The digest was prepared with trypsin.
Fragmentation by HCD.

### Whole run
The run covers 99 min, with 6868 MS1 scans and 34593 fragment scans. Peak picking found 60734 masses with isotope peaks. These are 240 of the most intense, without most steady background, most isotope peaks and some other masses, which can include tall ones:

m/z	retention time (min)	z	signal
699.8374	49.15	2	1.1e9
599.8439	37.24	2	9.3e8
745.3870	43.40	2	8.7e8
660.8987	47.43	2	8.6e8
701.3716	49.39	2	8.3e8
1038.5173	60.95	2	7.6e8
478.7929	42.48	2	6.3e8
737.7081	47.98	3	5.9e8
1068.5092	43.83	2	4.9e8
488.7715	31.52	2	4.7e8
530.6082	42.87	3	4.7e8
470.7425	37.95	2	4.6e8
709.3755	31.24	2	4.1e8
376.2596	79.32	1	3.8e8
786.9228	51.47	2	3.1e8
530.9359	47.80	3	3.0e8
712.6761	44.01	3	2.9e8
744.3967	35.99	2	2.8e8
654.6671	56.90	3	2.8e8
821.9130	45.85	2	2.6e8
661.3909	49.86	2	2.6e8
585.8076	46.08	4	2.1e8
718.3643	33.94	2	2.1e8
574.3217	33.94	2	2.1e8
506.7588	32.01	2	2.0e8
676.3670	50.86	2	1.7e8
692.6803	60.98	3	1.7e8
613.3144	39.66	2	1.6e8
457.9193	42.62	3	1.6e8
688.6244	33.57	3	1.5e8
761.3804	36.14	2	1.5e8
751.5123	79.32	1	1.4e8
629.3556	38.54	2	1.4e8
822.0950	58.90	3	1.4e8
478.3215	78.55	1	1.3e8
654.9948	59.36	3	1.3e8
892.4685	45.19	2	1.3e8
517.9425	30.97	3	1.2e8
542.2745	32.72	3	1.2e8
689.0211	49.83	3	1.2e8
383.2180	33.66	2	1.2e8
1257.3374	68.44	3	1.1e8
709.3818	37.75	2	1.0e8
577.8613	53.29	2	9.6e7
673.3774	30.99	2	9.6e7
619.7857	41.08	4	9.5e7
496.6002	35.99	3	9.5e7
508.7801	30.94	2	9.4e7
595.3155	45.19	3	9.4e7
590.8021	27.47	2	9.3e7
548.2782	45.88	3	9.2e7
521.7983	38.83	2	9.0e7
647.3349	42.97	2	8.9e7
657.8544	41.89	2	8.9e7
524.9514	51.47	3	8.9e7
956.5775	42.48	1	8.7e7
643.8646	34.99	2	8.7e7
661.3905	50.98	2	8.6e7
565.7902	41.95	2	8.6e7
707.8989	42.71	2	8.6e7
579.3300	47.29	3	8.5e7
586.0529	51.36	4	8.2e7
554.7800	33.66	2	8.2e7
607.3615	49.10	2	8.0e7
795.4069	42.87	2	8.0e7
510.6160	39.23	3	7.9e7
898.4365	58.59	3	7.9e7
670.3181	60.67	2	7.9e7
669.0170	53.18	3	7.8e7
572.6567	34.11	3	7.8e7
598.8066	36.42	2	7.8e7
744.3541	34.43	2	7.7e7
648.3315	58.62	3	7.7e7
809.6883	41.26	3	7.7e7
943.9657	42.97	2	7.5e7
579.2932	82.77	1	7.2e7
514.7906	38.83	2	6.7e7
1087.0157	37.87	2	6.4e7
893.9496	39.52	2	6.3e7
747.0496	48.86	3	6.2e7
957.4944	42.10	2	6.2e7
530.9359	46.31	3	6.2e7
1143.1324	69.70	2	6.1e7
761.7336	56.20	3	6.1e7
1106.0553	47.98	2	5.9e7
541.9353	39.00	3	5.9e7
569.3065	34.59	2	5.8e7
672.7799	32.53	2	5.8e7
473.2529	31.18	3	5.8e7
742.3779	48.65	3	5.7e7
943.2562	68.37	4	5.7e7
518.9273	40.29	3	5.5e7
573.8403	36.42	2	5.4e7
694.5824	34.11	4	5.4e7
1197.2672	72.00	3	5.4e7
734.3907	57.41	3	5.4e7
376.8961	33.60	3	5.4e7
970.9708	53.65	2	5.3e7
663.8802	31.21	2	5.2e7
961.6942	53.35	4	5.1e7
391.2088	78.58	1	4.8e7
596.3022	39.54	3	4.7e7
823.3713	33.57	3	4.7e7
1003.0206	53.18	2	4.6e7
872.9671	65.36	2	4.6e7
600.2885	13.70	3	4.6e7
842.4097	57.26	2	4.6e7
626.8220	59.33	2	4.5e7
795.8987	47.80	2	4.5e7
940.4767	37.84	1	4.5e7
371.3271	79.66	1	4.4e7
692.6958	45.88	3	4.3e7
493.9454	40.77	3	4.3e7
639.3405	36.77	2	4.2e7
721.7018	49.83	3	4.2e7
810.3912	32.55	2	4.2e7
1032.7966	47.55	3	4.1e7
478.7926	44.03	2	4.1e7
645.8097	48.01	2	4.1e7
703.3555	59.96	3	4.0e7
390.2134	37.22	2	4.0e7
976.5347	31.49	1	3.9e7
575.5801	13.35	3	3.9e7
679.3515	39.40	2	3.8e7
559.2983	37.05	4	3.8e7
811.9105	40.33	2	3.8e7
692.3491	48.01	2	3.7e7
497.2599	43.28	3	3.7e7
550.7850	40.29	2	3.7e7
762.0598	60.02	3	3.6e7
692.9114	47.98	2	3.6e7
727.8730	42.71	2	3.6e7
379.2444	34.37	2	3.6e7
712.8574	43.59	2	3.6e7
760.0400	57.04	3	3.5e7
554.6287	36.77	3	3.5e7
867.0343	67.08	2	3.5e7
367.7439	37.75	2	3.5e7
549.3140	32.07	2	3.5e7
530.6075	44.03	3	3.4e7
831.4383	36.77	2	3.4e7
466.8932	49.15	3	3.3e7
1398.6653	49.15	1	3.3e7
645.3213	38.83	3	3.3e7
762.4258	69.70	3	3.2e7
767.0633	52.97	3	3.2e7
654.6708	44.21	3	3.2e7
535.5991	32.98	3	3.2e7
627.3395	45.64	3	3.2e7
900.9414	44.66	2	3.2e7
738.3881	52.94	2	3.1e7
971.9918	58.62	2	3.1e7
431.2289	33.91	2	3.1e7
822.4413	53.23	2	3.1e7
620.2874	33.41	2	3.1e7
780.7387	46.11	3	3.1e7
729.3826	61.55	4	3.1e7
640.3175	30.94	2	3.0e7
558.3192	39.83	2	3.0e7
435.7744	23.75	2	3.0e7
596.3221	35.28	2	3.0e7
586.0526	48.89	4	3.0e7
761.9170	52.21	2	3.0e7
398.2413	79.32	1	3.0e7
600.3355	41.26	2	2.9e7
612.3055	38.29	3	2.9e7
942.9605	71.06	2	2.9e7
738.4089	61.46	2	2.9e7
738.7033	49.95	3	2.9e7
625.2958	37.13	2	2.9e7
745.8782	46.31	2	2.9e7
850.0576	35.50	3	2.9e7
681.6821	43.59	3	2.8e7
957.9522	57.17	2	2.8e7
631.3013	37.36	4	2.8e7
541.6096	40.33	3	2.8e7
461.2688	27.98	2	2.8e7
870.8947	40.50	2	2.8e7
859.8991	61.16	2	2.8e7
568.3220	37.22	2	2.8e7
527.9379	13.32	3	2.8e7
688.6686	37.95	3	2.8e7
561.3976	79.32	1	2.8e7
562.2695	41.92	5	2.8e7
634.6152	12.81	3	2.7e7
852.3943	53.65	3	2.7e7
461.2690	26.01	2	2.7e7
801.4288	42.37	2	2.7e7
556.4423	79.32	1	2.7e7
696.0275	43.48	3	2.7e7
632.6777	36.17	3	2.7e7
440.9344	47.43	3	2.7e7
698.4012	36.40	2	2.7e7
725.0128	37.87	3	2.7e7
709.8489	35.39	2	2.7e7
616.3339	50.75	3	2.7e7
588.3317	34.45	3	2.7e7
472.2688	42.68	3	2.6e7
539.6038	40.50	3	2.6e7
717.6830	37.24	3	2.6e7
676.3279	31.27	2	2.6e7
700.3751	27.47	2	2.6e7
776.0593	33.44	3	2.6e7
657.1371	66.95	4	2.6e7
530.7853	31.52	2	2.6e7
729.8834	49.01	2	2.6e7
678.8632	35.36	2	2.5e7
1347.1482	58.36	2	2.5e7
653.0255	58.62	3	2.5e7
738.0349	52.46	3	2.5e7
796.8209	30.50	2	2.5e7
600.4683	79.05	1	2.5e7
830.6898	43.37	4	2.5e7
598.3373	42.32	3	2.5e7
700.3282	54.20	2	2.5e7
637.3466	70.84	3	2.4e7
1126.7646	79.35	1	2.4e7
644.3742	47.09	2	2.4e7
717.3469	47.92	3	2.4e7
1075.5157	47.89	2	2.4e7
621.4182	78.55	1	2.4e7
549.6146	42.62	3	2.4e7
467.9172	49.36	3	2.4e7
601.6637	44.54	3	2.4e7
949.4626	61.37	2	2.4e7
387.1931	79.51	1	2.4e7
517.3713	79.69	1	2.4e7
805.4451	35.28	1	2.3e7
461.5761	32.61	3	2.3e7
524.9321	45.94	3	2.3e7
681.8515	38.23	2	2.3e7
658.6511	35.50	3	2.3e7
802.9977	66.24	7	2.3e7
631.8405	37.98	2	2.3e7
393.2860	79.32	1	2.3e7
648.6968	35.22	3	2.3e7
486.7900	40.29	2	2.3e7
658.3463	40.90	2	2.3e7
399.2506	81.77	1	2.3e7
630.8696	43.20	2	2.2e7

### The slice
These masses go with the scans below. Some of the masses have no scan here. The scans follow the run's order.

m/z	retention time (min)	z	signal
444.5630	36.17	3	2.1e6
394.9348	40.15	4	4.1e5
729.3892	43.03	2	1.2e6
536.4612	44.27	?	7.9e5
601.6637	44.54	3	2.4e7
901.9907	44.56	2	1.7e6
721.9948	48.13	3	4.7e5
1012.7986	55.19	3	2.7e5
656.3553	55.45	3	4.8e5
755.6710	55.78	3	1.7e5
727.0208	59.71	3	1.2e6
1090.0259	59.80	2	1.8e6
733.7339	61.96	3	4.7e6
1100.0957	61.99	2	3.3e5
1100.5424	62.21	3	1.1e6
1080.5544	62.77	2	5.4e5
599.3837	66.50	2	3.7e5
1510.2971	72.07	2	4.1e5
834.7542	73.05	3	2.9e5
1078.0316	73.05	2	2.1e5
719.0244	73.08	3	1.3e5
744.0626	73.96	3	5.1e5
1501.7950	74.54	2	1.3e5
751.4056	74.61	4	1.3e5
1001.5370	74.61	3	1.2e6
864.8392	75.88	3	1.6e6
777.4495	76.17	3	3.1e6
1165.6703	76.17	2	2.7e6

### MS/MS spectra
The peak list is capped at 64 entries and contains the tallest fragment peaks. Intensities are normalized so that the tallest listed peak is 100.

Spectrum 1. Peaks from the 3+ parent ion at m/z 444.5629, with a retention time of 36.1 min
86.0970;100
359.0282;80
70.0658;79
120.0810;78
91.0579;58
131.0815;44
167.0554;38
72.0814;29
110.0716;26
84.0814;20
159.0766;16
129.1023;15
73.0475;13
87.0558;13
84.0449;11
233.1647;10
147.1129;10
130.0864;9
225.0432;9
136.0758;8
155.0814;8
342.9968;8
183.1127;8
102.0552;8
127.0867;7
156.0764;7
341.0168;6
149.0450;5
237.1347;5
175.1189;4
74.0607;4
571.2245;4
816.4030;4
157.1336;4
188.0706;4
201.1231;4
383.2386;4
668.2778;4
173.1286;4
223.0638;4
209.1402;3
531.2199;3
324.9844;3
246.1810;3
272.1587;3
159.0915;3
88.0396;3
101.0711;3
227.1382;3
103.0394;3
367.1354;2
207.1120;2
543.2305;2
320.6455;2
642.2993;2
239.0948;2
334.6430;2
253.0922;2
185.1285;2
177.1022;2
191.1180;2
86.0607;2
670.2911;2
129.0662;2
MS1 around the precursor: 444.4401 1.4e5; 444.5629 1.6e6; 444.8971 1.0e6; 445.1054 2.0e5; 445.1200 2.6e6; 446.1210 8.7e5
Assignment: SALFPGFNDHVK
Confidence: 98%
Fragment matches: 70.0658 (imm(P)), 72.0814 (imm(V)), 74.0607 (y1²⁺), 84.0814 (imm(K-NH3)), 86.0970 (imm(L/I)), 87.0558 (imm(N)), 88.0396 (imm(D)), 110.0716 (imm(H)), 120.0810 (imm(F)), 127.0867 (int. PG-CO), 129.1023 (y1-H2O), 130.0864 (y1-NH3), 131.0815 (a2), 147.1129 (y1), 155.0814 (int. PG), 157.1336 (int. AL-CO), 159.0766 (b2), 185.1285 (int. AL), 209.1402 (int. HV-CO), 237.1347 (int. HV), 246.1810 (y2), 253.0922 (int. DH), 272.1587 (b3), 367.1354 (int. NDH), 383.2386 (y3), 531.2199 (int. PGFND), 668.2778 (int. PGFNDH), 816.4030 (y7)

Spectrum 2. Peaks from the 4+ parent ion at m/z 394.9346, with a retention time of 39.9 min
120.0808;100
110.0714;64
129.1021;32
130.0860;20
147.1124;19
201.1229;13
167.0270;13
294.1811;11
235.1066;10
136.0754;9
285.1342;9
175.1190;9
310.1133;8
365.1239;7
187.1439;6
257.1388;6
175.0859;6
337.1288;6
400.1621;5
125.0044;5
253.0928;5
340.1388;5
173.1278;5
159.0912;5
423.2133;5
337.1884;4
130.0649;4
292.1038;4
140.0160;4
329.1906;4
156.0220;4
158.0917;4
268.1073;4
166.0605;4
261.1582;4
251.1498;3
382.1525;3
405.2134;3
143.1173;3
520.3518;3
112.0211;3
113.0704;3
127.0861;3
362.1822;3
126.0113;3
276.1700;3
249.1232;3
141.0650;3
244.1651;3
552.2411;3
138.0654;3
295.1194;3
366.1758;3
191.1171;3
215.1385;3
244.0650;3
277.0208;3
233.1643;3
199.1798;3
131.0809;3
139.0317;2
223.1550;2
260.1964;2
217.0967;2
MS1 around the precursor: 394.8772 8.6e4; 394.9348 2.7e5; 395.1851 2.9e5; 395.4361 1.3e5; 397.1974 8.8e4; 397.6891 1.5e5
Assignment: DFHFNAGDHLEFK
Confidence: 90%
Fragment matches: 110.0714 (imm(H)), 120.0808 (imm(F)), 129.1021 (y1-H2O), 130.0860 (y1-NH3), 147.1124 (y1), 223.1550 (int. HL-CO), 235.1066 (a2), 251.1498 (int. HL), 253.0928 (int. DH), 257.1388 (int. FH-CO), 276.1700 (y2-H2O), 285.1342 (int. FH), 294.1811 (y2), 310.1133 (int. GDH), 337.1884 (y5²⁺), 366.1758 (y12⁴⁺), 382.1525 (b3-H2O), 400.1621 (b3), 405.2134 (y3-H2O), 423.2133 (y7²⁺)

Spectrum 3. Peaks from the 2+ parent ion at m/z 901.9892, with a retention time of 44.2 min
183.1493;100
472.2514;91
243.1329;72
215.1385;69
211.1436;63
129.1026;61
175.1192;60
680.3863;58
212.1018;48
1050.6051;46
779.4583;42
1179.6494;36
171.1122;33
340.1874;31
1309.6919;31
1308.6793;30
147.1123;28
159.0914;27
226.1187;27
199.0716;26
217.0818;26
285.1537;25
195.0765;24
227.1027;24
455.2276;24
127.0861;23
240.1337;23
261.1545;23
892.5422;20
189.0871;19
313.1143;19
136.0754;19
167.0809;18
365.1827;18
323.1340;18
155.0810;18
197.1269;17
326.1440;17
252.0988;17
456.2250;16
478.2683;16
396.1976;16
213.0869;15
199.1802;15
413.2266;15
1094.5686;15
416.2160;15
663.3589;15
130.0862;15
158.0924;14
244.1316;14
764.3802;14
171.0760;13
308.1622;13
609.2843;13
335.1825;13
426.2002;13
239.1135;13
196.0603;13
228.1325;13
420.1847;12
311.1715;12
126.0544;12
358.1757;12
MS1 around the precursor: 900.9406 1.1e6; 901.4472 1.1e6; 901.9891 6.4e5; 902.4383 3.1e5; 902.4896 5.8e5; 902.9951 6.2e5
Assignment: IGNPLEEGTLVGPLHTR
Confidence: 99%
Fragment matches: 158.0924 (y1-NH3), 171.1122 (b2), 175.1192 (y1), 285.1537 (b3), 340.1874 (int. PLE), 365.1827 (b4-NH3), 396.1976 (y3-NH3), 413.2266 (y3), 478.2683 (b5-NH3), 663.3589 (y6-NH3), 680.3863 (y6), 779.4583 (y7), 892.5422 (y8), 1050.6051 (y10), 1179.6494 (y11), 1308.6793 (y12), 1309.6919 (y12 iso1)

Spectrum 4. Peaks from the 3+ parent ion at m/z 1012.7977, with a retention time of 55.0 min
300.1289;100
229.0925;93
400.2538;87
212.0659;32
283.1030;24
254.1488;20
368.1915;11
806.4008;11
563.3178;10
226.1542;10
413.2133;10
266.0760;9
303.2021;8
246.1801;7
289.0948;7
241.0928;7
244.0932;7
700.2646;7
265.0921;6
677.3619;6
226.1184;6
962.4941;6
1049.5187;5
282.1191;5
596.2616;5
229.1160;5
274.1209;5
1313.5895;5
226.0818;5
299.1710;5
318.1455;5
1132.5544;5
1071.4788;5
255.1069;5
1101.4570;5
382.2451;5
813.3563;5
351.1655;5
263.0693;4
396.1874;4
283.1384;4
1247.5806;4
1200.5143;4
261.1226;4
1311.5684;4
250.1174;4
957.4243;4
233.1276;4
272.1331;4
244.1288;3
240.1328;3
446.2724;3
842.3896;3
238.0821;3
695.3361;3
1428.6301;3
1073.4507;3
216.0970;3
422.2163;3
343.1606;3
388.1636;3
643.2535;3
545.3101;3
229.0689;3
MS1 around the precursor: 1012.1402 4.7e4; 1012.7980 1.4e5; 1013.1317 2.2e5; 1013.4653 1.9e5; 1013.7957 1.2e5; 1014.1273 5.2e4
Assignment: NNAIVC(+57.02)NIGHFDNEIDM(+15.99)SGLENYPGVK
Confidence: 90%
Fragment matches: 212.0659 (b2-NH3), 216.0970 (int. NE-CO), 226.0818 (int. NE-H2O), 229.0925 (b2), 229.1160 (int. ID), 233.1276 (int. YP-CO), 244.0932 (int. NE), 246.1801 (y2), 254.1488 (int. PGV), 261.1226 (int. YP), 263.0693 (int. DM(+15.99)), 272.1331 (a3), 282.1191 (b3-H2O), 283.1030 (b3-NH3), 299.1710 (int. NAI), 300.1289 (b3), 303.2021 (y3), 318.1455 (int. YPG), 382.2451 (y4-H2O), 388.1636 (int. C(+57.02)NI), 396.1874 (b4-NH3), 400.2538 (y4), 413.2133 (b4), 422.2163 (int. NIGH), 563.3178 (y5), 677.3619 (y6), 806.4008 (y7)

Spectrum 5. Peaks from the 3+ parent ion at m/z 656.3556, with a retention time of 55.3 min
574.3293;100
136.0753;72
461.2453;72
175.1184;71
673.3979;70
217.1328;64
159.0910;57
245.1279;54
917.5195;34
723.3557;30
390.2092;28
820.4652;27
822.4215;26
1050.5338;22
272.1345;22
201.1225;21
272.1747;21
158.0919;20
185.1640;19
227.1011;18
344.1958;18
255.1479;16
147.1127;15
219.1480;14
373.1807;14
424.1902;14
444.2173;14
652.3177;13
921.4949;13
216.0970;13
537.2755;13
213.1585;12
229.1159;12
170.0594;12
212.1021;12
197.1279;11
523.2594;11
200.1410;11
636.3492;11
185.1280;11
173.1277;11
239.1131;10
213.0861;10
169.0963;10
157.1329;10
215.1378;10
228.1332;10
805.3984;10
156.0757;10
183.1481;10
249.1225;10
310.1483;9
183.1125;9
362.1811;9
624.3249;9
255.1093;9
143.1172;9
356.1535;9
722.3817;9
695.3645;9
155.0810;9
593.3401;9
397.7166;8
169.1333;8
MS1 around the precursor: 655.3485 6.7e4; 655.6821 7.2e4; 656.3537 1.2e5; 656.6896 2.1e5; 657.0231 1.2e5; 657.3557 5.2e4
Assignment: WLNTHAVVEPFVIATNR
Confidence: 99%
Fragment matches: 157.1329 (int. IA-CO), 158.0919 (y1-NH3), 159.0910 (imm(W)), 175.1184 (y1), 185.1280 (int. IA), 185.1640 (int. VI-CO), 200.1410 (int. LN-CO), 201.1225 (int. VE-CO), 213.1585 (int. VI), 216.0970 (int. NT), 217.1328 (int. PF-CO), 227.1011 (int. EP), 228.1332 (int. LN), 229.1159 (int. VE), 239.1131 (int. TH), 245.1279 (int. PF), 272.1345 (y2-NH3), 272.1747 (a2), 310.1483 (int. THA), 344.1958 (int. PFV), 362.1811 (b6²⁺), 373.1807 (y3-NH3), 390.2092 (y3), 424.1902 (int. NTHA), 444.2173 (y4-NH3), 461.2453 (y4), 574.3293 (y5), 624.3249 (a5), 652.3177 (b5), 673.3979 (y6), 695.3645 (a6), 723.3557 (b6), 805.3984 (b7-NH3), 820.4652 (y7), 822.4215 (b7), 917.5195 (y8), 921.4949 (b8), 1050.5338 (b9)

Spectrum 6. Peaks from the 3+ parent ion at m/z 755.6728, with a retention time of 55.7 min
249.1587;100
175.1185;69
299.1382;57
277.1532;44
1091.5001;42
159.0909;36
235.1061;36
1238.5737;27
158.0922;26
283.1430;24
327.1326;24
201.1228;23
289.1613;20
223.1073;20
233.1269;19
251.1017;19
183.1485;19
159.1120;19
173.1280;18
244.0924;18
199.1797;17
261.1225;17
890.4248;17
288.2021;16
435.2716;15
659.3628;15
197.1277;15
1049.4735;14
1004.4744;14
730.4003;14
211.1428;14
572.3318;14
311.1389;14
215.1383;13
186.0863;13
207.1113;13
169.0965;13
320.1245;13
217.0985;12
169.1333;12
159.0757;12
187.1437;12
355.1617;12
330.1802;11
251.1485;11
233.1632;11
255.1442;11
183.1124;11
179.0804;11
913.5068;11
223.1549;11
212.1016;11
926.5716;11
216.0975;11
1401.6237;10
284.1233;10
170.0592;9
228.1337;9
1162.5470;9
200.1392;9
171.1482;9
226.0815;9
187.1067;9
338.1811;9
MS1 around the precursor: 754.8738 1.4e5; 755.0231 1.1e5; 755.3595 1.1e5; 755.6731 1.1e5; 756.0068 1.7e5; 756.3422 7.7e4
Assignment: IYYYSSSYFSNC(+57.02)ASHFIR
Confidence: 99%
Fragment matches: 158.0922 (y1-NH3), 175.1185 (y1), 249.1587 (a2), 277.1532 (b2), 288.2021 (y2), 330.1802 (y5²⁺), 435.2716 (y3), 572.3318 (y4), 659.3628 (y5), 730.4003 (y6), 890.4248 (y7), 1004.4744 (y8), 1091.5001 (y9), 1238.5737 (y10), 1401.6237 (y11)

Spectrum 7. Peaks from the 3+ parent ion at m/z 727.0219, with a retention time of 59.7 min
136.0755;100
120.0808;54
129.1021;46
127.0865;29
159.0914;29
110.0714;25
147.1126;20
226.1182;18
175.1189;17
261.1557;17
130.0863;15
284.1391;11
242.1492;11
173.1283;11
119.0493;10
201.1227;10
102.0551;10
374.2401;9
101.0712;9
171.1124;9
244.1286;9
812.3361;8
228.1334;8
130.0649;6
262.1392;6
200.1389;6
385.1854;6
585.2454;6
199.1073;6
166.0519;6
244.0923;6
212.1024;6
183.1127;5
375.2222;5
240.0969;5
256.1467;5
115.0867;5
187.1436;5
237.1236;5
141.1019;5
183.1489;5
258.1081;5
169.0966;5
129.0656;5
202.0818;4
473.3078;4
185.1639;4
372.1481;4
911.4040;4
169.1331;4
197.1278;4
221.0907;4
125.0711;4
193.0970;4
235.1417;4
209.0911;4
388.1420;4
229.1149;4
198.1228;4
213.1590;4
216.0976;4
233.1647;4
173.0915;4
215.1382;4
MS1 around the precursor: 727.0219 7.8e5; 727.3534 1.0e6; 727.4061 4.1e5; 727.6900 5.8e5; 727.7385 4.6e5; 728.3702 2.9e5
Assignment: TPWWDGSVVYGSNEQVLNK
Confidence: 90%
Fragment matches: 101.0712 (imm(Q)), 102.0551 (imm(E)), 129.1021 (y1-H2O), 130.0863 (y1-NH3), 136.0755 (imm(Y)), 147.1126 (y1), 159.0914 (imm(W)), 171.1124 (a2), 199.1073 (b2), 244.1286 (y2-NH3), 261.1557 (y2), 372.1481 (int. NEQ), 374.2401 (y3), 385.1854 (b3), 473.3078 (y4), 585.2454 (int. PWWD), 812.3361 (b7-H2O), 911.4040 (b8-H2O)

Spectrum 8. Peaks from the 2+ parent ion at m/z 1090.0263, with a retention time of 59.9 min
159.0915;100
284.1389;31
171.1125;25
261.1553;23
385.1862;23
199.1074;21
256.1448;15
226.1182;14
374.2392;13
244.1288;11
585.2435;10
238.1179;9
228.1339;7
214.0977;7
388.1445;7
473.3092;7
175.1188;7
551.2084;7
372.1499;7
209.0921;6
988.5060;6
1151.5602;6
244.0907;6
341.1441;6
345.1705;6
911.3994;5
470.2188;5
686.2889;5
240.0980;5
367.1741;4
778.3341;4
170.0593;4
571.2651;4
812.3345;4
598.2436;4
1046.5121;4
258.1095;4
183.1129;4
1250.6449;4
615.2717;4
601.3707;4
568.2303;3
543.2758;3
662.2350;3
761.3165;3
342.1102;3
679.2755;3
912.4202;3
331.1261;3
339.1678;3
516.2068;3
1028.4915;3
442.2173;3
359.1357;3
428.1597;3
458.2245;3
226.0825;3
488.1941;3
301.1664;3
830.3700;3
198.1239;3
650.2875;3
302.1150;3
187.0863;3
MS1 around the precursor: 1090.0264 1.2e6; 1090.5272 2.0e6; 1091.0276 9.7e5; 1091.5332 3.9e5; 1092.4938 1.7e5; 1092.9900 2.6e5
Same neutral mass as scan 7, at another charge and at about the same time. The peaks in common include that scan's b2, b3, y2, y3 and y4.
Assignment: TPWWDGSVVYGSNEQVLNK
Confidence: 99%
Fragment matches: 159.0915 (imm(W)), 171.1125 (a2), 199.1074 (b2), 226.0825 (int. NE-H2O), 228.1339 (int. QV), 240.0980 (int. EQ-H2O), 244.0907 (int. NE), 244.1288 (y2-NH3), 256.1448 (int. PW-CO), 258.1095 (int. EQ), 261.1553 (y2), 284.1389 (int. PW), 302.1150 (int. WD), 331.1261 (int. SNE), 359.1357 (int. WDG), 367.1741 (b3-H2O), 372.1499 (int. NEQ), 374.2392 (y3), 385.1862 (b3), 388.1445 (int. GSNE), 470.2188 (int. PWW), 473.3092 (y4), 488.1941 (int. WWD), 571.2651 (b4), 585.2435 (int. PWWD), 601.3707 (y5), 686.2889 (b5), 812.3345 (b7-H2O), 911.3994 (b8-H2O), 988.5060 (y9), 1028.4915 (b9), 1151.5602 (y10), 1250.6449 (y11)

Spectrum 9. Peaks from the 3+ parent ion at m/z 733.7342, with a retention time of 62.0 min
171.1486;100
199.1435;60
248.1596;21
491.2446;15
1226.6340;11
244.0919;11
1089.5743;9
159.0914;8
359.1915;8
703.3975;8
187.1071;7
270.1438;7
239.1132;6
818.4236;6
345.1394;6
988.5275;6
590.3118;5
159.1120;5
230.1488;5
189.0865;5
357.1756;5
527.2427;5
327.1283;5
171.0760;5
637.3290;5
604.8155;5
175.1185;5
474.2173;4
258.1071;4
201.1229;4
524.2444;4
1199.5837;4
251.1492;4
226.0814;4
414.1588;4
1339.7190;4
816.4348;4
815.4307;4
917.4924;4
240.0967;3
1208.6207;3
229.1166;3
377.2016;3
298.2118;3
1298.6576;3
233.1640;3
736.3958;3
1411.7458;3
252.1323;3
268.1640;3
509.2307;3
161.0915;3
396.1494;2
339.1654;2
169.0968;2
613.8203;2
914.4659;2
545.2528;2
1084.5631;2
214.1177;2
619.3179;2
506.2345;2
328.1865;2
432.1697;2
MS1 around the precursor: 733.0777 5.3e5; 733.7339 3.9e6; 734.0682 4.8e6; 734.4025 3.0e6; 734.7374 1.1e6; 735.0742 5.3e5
Assignment: VVVSTSSSLLHTAVDLVNETK
Confidence: 99%
Fragment matches: 159.1120 (int. VS-CO), 161.0915 (int. ST-CO), 169.0968 (int. VS-H2O), 171.0760 (int. ST-H2O), 171.1486 (a2), 187.1071 (int. VS), 189.0865 (int. ST), 199.1435 (b2), 201.1229 (int. SL), 214.1177 (int. VN), 226.0814 (int. NE-H2O), 229.1166 (int. DL), 230.1488 (y2-H2O), 239.1132 (int. HT), 244.0919 (int. NE), 248.1596 (y2), 251.1492 (int. LH), 298.2118 (b3), 327.1283 (int. NET-H2O), 328.1865 (int. VDL), 345.1394 (int. NET), 359.1915 (y3-H2O), 377.2016 (y3), 474.2173 (y4-NH3), 491.2446 (y4), 590.3118 (y5), 604.8155 (y11-H2O²⁺), 613.8203 (y11²⁺), 703.3975 (y6), 818.4236 (y7), 917.4924 (y8), 988.5275 (y9), 1089.5743 (y10), 1208.6207 (y11-H2O), 1226.6340 (y11), 1339.7190 (y12)

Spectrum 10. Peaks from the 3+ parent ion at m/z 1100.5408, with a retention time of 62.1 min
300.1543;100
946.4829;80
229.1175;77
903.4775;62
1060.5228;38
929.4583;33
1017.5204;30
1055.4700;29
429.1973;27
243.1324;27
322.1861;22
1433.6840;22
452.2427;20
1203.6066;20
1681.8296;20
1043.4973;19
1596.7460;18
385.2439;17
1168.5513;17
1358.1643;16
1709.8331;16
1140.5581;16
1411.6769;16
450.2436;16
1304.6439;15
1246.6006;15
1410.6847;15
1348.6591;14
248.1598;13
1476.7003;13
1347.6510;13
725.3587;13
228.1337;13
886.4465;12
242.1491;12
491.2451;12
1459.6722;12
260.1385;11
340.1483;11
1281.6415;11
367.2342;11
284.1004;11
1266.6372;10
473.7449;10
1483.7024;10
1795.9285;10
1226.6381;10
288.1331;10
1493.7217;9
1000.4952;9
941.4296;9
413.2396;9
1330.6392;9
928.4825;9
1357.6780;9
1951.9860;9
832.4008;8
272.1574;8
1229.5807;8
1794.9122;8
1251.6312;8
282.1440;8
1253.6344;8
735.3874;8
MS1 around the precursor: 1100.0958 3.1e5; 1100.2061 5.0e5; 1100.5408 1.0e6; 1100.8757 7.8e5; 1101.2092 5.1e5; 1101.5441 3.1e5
Assignment: LDALEPDNRIESEGGLIETW(+15.99)NPNNRQFR
Confidence: 35%
Fragment matches: 228.1337 (int. GGL), 229.1175 (b2), 272.1574 (a3), 282.1440 (b3-H2O), 300.1543 (b3), 322.1861 (y2), 385.2439 (a4), 413.2396 (b4), 429.1973 (int. DALE), 450.2436 (y3), 725.3587 (int. PDNRIE), 1266.6372 (b11), 1330.6392 (y10-H2O), 1347.6510 (b24²⁺), 1348.6591 (y10), 1459.6722 (y11-H2O), 1596.7460 (b15), 1681.8296 (a16), 1709.8331 (b16), 1951.9860 (b18)

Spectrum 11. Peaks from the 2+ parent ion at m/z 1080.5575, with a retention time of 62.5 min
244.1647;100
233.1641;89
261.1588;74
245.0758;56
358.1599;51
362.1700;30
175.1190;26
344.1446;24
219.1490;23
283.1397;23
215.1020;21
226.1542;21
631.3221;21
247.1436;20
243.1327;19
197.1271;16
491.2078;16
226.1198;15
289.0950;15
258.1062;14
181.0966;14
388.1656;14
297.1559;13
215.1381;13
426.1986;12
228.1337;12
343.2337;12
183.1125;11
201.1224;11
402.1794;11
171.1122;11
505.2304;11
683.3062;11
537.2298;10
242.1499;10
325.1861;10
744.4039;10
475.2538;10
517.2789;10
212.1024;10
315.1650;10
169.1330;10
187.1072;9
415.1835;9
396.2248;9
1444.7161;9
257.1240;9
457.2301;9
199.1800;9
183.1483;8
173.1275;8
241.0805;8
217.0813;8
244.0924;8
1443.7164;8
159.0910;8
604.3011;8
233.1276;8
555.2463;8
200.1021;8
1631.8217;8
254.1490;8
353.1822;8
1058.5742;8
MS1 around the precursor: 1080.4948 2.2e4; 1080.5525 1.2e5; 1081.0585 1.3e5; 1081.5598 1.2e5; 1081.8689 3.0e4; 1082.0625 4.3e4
Assignment: IFVDELGAQENSLINC(+71.04)VPK
Confidence: 90%
Fragment matches: 226.1542 (y2-H2O), 233.1641 (a2), 242.1499 (int. LGA), 244.1647 (y2), 257.1240 (int. GAQ), 261.1588 (b2), 297.1559 (int. NSL-H2O), 315.1650 (int. NSL), 343.2337 (y3), 344.1446 (int. VDE), 358.1599 (int. DEL), 362.1700 (int. FVD), 388.1656 (int. NC(+71.04)V), 402.1794 (int. INC(+71.04)), 415.1835 (int. DELG), 457.2301 (int. VDEL), 475.2538 (b4), 517.2789 (y4), 604.3011 (b5), 631.3221 (y5), 744.4039 (y6), 1058.5742 (y9), 1443.7164 (y13), 1444.7161 (y13 iso1)

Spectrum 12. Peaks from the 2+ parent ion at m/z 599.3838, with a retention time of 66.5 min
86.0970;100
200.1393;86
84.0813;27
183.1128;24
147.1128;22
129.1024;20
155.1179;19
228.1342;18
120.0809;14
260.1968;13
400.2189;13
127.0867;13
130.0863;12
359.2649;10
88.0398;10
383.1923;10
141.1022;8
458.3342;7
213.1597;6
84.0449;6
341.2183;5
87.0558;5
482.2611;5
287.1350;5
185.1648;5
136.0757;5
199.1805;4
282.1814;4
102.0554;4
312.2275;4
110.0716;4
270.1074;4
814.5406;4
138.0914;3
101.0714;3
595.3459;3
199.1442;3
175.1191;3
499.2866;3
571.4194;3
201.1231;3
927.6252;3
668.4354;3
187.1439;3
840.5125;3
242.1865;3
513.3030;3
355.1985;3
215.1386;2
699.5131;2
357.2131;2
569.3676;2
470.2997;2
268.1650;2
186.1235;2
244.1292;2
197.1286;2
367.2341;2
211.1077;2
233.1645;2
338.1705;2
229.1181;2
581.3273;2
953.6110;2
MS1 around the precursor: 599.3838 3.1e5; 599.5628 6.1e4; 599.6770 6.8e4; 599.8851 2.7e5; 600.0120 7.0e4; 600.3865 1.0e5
Assignment: NLLDK(+43.01)LVVLK
Confidence: 85%
Fragment matches: 84.0813 (imm(K-NH3)), 86.0970 (imm(L/I)), 87.0558 (a1), 88.0398 (imm(D)), 129.1024 (y1-H2O), 130.0863 (y1-NH3), 147.1128 (y1), 185.1648 (int. LV-CO), 199.1442 (int. VV), 200.1393 (a2), 201.1231 (int. LD-CO), 211.1077 (b2-NH3), 213.1597 (int. LV), 228.1342 (b2), 229.1181 (int. LD), 242.1865 (y2-H2O), 260.1968 (y2), 287.1350 (int. DK(+43.01)), 312.2275 (int. LVV), 341.2183 (b3), 359.2649 (y3), 400.2189 (int. LDK(+43.01)), 458.3342 (y4), 499.2866 (int. DK(+43.01)LV), 513.3030 (int. LLDK(+43.01)), 571.4194 (y5), 840.5125 (y7-NH3), 953.6110 (y8-NH3)

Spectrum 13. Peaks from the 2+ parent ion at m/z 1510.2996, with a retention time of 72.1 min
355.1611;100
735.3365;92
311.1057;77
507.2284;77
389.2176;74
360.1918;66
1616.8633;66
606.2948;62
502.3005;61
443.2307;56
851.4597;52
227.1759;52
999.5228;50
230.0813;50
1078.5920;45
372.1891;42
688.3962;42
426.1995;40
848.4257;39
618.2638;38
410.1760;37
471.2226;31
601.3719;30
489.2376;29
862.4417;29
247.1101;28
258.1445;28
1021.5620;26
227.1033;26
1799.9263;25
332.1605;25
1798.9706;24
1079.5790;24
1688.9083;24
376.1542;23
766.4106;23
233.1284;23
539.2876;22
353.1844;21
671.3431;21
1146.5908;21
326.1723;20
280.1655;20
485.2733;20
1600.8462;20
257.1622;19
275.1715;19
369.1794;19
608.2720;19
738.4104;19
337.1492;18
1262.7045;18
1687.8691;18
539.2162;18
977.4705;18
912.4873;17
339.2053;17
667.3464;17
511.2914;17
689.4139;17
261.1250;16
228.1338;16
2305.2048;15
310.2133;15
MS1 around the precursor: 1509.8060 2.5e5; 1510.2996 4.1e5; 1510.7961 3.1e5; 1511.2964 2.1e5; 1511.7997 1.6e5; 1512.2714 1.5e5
Assignment: LLEPVYM(+15.99)VEIQAPEQALGGIYSVLNQK isolated at M+1
Confidence: 98%
Fragment matches: 227.1759 (b2), 228.1338 (int. LGG), 257.1622 (y2-H2O), 258.1445 (y2-NH3), 275.1715 (y2), 326.1723 (int. EPV), 337.1492 (int. PEQ-H2O), 355.1611 (int. PEQ), 360.1918 (int. PVY), 372.1891 (y3-NH3), 376.1542 (int. M(+15.99)VE), 389.2176 (y3), 410.1760 (int. VYM(+15.99)), 426.1995 (int. QAPE), 485.2733 (y4-NH3), 489.2376 (int. EPVY), 502.3005 (y4), 507.2284 (int. PVYM(+15.99)), 539.2162 (int. YM(+15.99)VE), 601.3719 (y5), 606.2948 (int. PVYM(+15.99)V), 688.3962 (y6), 735.3365 (int. PVYM(+15.99)VE), 851.4597 (y7), 862.4417 (b7), 1021.5620 (y9), 1078.5920 (y10), 1262.7045 (y12), 1616.8633 (y15), 1687.8691 (y16)

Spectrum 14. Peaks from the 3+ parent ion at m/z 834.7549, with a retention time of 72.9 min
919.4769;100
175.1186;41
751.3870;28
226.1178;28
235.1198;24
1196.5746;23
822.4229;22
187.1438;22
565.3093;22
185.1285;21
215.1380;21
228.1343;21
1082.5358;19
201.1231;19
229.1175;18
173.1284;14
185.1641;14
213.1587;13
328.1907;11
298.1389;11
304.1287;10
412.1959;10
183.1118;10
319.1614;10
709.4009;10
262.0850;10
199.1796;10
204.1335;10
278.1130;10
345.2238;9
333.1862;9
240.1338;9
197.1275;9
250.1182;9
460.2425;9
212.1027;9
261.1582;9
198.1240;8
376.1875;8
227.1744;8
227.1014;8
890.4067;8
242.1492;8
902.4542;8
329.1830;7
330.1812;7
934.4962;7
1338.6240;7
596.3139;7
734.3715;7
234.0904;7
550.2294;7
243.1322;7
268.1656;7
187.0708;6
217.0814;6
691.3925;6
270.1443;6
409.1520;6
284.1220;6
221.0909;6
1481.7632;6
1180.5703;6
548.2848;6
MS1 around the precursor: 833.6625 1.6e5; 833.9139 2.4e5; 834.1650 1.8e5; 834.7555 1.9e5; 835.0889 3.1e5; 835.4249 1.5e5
Assignment: LASC(+71.04)FLDSLATLNYPAWGYGLR
Confidence: 35%
Fragment matches: 175.1186 (y1), 185.1285 (b2), 278.1130 (int. GYG), 329.1830 (int. TLN), 345.2238 (y3), 376.1875 (int. FLD), 409.1520 (int. SC(+71.04)F), 412.1959 (int. PAWG), 460.2425 (y8²⁺), 548.2848 (y5-NH3), 550.2294 (int. C(+71.04)FLD), 565.3093 (y5), 751.3870 (y6), 822.4229 (y7), 890.4067 (b8-H2O), 902.4542 (y8-NH3), 919.4769 (y8), 1082.5358 (y9), 1196.5746 (y10), 1481.7632 (y13)

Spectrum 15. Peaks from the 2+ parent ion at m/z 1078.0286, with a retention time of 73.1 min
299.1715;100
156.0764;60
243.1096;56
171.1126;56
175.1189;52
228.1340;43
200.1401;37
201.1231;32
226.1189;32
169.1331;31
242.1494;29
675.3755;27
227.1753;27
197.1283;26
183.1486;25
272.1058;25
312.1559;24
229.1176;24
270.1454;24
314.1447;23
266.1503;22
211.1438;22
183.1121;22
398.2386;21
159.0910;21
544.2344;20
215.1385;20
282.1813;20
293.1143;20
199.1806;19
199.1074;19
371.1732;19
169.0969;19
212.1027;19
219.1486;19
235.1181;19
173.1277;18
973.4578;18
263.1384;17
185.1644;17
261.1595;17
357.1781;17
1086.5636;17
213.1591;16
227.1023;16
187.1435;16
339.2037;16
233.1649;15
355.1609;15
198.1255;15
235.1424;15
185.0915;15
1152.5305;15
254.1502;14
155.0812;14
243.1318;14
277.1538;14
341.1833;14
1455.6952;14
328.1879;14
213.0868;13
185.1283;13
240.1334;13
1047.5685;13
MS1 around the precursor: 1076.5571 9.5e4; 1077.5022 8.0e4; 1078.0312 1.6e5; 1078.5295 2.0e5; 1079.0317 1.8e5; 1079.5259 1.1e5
Assignment: GIQVYESLISSLSSFTEASH
Confidence: 90%
Fragment matches: 156.0764 (y1), 171.1126 (b2), 243.1096 (y2), 299.1715 (b3), 314.1447 (y3), 398.2386 (b4), 544.2344 (y5)

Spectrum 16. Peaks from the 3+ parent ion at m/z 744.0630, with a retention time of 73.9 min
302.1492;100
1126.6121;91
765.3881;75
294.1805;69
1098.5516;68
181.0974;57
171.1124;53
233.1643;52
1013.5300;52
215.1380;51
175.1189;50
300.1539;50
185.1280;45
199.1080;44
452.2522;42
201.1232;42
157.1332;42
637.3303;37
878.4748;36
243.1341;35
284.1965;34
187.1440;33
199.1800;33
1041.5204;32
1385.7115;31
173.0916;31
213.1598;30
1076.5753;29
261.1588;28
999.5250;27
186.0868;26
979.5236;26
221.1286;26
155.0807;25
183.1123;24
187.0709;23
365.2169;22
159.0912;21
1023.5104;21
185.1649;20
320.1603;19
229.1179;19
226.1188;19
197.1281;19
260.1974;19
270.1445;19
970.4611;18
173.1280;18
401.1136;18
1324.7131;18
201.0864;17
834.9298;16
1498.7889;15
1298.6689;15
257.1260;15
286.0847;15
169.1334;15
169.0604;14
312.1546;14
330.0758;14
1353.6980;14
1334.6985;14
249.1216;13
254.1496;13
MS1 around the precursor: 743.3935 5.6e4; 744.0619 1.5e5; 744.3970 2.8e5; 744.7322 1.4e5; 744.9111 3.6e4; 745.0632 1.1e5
Assignment: unassigned

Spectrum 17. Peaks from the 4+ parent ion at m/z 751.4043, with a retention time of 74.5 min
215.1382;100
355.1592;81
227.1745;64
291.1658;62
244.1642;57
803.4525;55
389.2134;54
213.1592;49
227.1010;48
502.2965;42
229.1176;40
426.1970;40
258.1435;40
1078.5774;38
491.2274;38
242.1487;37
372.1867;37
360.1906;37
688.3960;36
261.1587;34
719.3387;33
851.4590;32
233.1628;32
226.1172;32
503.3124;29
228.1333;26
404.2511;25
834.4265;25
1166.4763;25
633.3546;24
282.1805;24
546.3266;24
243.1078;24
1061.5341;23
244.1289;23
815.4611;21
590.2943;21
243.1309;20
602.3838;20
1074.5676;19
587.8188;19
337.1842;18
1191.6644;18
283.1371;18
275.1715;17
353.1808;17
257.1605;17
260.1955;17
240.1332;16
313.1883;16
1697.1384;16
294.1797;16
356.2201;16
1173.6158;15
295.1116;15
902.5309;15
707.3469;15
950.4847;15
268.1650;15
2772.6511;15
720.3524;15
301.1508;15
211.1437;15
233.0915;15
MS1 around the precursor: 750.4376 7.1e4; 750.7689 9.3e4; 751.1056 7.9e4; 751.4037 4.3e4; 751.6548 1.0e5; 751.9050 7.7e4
Assignment: LLEPVYMVEIQAPEQALGGIYSVLNQK
Confidence: 90%
Fragment matches: 227.1745 (b2), 228.1333 (int. LGG), 242.1487 (int. ALG), 257.1605 (y2-H2O), 258.1435 (y2-NH3), 275.1715 (y2), 313.1883 (int. IQA), 355.1592 (int. PEQ), 356.2201 (b3), 360.1906 (int. PVY), 372.1867 (y3-NH3), 389.2134 (y3), 426.1970 (int. QAPE), 491.2274 (int. PVYM), 502.2965 (y4), 587.8188 (y11-NH3²⁺), 590.2943 (int. PVYMV), 688.3960 (y6), 719.3387 (int. PVYMVE), 834.4265 (y7-NH3), 851.4590 (y7), 1074.5676 (b9), 1078.5774 (y10), 1191.6644 (y11)

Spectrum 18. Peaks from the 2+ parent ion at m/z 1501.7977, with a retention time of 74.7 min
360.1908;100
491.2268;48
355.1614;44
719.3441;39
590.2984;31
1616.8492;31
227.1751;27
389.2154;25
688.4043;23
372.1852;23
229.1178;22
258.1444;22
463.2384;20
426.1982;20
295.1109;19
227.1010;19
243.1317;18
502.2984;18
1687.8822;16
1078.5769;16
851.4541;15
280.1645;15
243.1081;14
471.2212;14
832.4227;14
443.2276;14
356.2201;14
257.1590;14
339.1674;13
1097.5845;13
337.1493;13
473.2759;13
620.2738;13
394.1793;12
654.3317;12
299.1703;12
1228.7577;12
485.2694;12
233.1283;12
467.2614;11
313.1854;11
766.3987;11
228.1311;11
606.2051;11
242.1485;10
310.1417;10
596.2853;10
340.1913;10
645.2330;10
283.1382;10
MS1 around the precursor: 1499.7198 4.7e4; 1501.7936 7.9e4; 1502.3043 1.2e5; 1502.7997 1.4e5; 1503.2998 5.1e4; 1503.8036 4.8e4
The same neutral mass as scan 17, at another charge and at about the same time. The peaks in common include scan 17's b2, b3, y3, y4, y6, y7 and y10.
Assignment: LLEPVYMVEIQAPEQALGGIYSVLNQK
Confidence: 90%
Fragment matches: 227.1751 (b2), 242.1485 (int. ALG), 257.1590 (y2-H2O), 258.1444 (y2-NH3), 299.1703 (int. ALGG), 313.1854 (int. IQA), 337.1493 (int. PEQ-H2O), 355.1614 (int. PEQ), 356.2201 (b3), 360.1908 (int. PVY), 372.1852 (y3-NH3), 389.2154 (y3), 394.1793 (int. VYM), 426.1982 (int. QAPE), 485.2694 (y4-NH3), 502.2984 (y4), 590.2984 (int. PVYMV), 688.4043 (y6), 719.3441 (int. PVYMVE), 851.4541 (y7), 1078.5769 (y10), 1616.8492 (y15), 1687.8822 (y16)

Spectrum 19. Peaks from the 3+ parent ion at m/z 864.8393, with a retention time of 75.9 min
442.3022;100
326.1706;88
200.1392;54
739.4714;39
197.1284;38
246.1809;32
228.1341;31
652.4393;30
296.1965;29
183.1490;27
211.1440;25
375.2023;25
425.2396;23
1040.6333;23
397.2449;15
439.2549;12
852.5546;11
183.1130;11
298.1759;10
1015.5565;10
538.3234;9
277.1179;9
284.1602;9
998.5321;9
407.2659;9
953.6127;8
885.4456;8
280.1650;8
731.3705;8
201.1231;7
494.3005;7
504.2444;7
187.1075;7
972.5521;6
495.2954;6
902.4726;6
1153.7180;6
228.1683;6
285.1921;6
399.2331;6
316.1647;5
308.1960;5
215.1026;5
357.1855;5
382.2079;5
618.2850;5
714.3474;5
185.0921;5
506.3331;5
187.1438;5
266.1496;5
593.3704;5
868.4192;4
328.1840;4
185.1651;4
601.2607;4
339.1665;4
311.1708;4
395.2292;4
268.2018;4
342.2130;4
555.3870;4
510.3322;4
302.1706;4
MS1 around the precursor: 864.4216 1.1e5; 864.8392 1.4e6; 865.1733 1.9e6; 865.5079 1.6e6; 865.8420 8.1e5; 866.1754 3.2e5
Assignment: NLFEGGIK(+43.01)LPLDVISTLSPLPVVK
Confidence: 45%
Also possible: NLFEGGIK(+43.01)LPLDVISTISPLPVVK, 45%
These differ only by I and L, which have the same mass.
Fragment matches (first sequence): 183.1130 (int. IS-H2O), 183.1490 (int. LP-CO), 185.0921 (int. SP), 187.1075 (int. DV-CO), 197.1284 (int. PV), 200.1392 (a2), 201.1231 (int. IS), 211.1440 (int. LP), 215.1026 (int. DV), 228.1341 (b2), 228.1683 (y2-H2O), 246.1809 (y2), 277.1179 (int. FE), 280.1650 (int. LSP-H2O), 284.1602 (int. IST-H2O), 285.1921 (int. IK(+43.01)), 296.1965 (int. PVV), 298.1759 (int. LSP), 302.1706 (int. IST), 308.1960 (int. PLP), 326.1706 (int. PLD), 328.1840 (int. LDV), 342.2130 (int. GIK(+43.01)), 375.2023 (b3), 395.2292 (int. SPLP), 399.2331 (int. GGIK(+43.01)), 407.2659 (int. PLPV), 425.2396 (int. PLDV), 439.2549 (int. LPLD), 442.3022 (y4), 504.2444 (b4), 506.3331 (int. PLPVV), 538.3234 (int. PLDVI), 555.3870 (y5), 601.2607 (b6-NH3), 618.2850 (b6), 652.4393 (y6), 714.3474 (b7-NH3), 731.3705 (b7), 739.4714 (y7), 852.5546 (y8), 885.4456 (b8-NH3), 902.4726 (b8), 998.5321 (b9-NH3), 1015.5565 (b9), 1040.6333 (y10), 1153.7180 (y11)

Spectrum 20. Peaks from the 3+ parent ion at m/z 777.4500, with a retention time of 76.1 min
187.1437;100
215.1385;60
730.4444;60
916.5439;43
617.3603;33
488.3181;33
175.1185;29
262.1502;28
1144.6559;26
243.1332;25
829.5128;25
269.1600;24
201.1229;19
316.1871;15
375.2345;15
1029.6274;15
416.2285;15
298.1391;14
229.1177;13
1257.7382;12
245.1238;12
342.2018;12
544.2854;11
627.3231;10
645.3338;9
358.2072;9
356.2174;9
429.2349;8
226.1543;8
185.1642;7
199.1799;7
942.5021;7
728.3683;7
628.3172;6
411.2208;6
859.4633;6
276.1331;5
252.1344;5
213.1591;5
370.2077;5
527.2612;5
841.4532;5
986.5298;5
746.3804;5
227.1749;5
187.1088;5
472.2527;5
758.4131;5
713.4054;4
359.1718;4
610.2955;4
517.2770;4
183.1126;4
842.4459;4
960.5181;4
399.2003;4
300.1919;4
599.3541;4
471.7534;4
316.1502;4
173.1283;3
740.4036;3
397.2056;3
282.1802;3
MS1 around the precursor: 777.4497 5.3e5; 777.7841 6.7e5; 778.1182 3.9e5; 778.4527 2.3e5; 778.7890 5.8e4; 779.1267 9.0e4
Assignment: TITPK(+43.01)FQTLIDLSVIEILSR
Confidence: 90%
Fragment matches: 173.1283 (int. LS-CO), 175.1185 (y1), 183.1126 (int. LS-H2O), 185.1642 (int. VI-CO), 187.1088 (int. SV), 187.1437 (a2), 199.1799 (int. LI-CO), 201.1229 (int. LS), 213.1591 (int. VI), 215.1385 (b2), 227.1749 (int. LI), 229.1177 (int. ID), 243.1332 (int. IE), 245.1238 (y2-NH3), 262.1502 (y2), 269.1600 (int. PK(+43.01)), 276.1331 (int. FQ), 282.1802 (int. LSV-H2O), 298.1391 (int. DLS-H2O), 300.1919 (int. LSV), 316.1502 (int. DLS), 316.1871 (b3), 342.2018 (int. LID), 356.2174 (int. IEI), 358.2072 (y3-NH3), 370.2077 (int. TPK(+43.01)), 375.2345 (y3), 416.2285 (int. PK(+43.01)F), 429.2349 (int. IDLS), 471.7534 (b8-H2O²⁺), 488.3181 (y4), 517.2770 (int. TPK(+43.01)F), 544.2854 (int. PK(+43.01)FQ), 599.3541 (y5-H2O), 617.3603 (y5), 645.3338 (int. PK(+43.01)FQT), 730.4444 (y6), 758.4131 (int. PK(+43.01)FQTL), 829.5128 (y7), 841.4532 (b7-H2O), 842.4459 (b7-NH3), 859.4633 (b7), 916.5439 (y8), 942.5021 (b8-H2O), 960.5181 (b8), 1029.6274 (y9), 1144.6559 (y10), 1257.7382 (y11)

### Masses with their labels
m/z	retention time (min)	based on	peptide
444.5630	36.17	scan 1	SALFPGFNDHVK
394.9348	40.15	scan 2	DFHFNAGDHLEFK
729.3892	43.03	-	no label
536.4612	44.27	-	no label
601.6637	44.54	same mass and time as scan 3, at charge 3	IGNPLEEGTLVGPLHTR
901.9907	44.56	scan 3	IGNPLEEGTLVGPLHTR
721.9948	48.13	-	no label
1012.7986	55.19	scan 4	NNAIVC(+57.02)NIGHFDNEIDM(+15.99)SGLENYPGVK
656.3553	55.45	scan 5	WLNTHAVVEPFVIATNR
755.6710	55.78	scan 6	IYYYSSSYFSNC(+57.02)ASHFIR
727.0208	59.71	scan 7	TPWWDGSVVYGSNEQVLNK
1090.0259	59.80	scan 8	TPWWDGSVVYGSNEQVLNK
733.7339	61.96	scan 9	VVVSTSSSLLHTAVDLVNETK
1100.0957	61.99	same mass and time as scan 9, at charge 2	VVVSTSSSLLHTAVDLVNETK
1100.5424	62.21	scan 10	LDALEPDNRIESEGGLIETW(+15.99)NPNNRQFR (only a guess)
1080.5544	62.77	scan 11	IFVDELGAQENSLINC(+71.04)VPK
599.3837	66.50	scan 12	NLLDK(+43.01)LVVLK
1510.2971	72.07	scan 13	LLEPVYM(+15.99)VEIQAPEQALGGIYSVLNQK isolated at M+1
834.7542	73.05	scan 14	LASC(+71.04)FLDSLATLNYPAWGYGLR (only a guess)
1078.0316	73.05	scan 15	GIQVYESLISSLSSFTEASH
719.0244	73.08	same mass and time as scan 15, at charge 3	GIQVYESLISSLSSFTEASH
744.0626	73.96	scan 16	no label
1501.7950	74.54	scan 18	LLEPVYMVEIQAPEQALGGIYSVLNQK
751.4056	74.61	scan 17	LLEPVYMVEIQAPEQALGGIYSVLNQK
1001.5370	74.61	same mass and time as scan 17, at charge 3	LLEPVYMVEIQAPEQALGGIYSVLNQK
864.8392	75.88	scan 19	NLFEGGIK(+43.01)LPLDVISTLSPLPVVK (I or L uncertain)
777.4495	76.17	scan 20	TITPK(+43.01)FQTLIDLSVIEILSR
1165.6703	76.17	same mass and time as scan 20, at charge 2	TITPK(+43.01)FQTLIDLSVIEILSR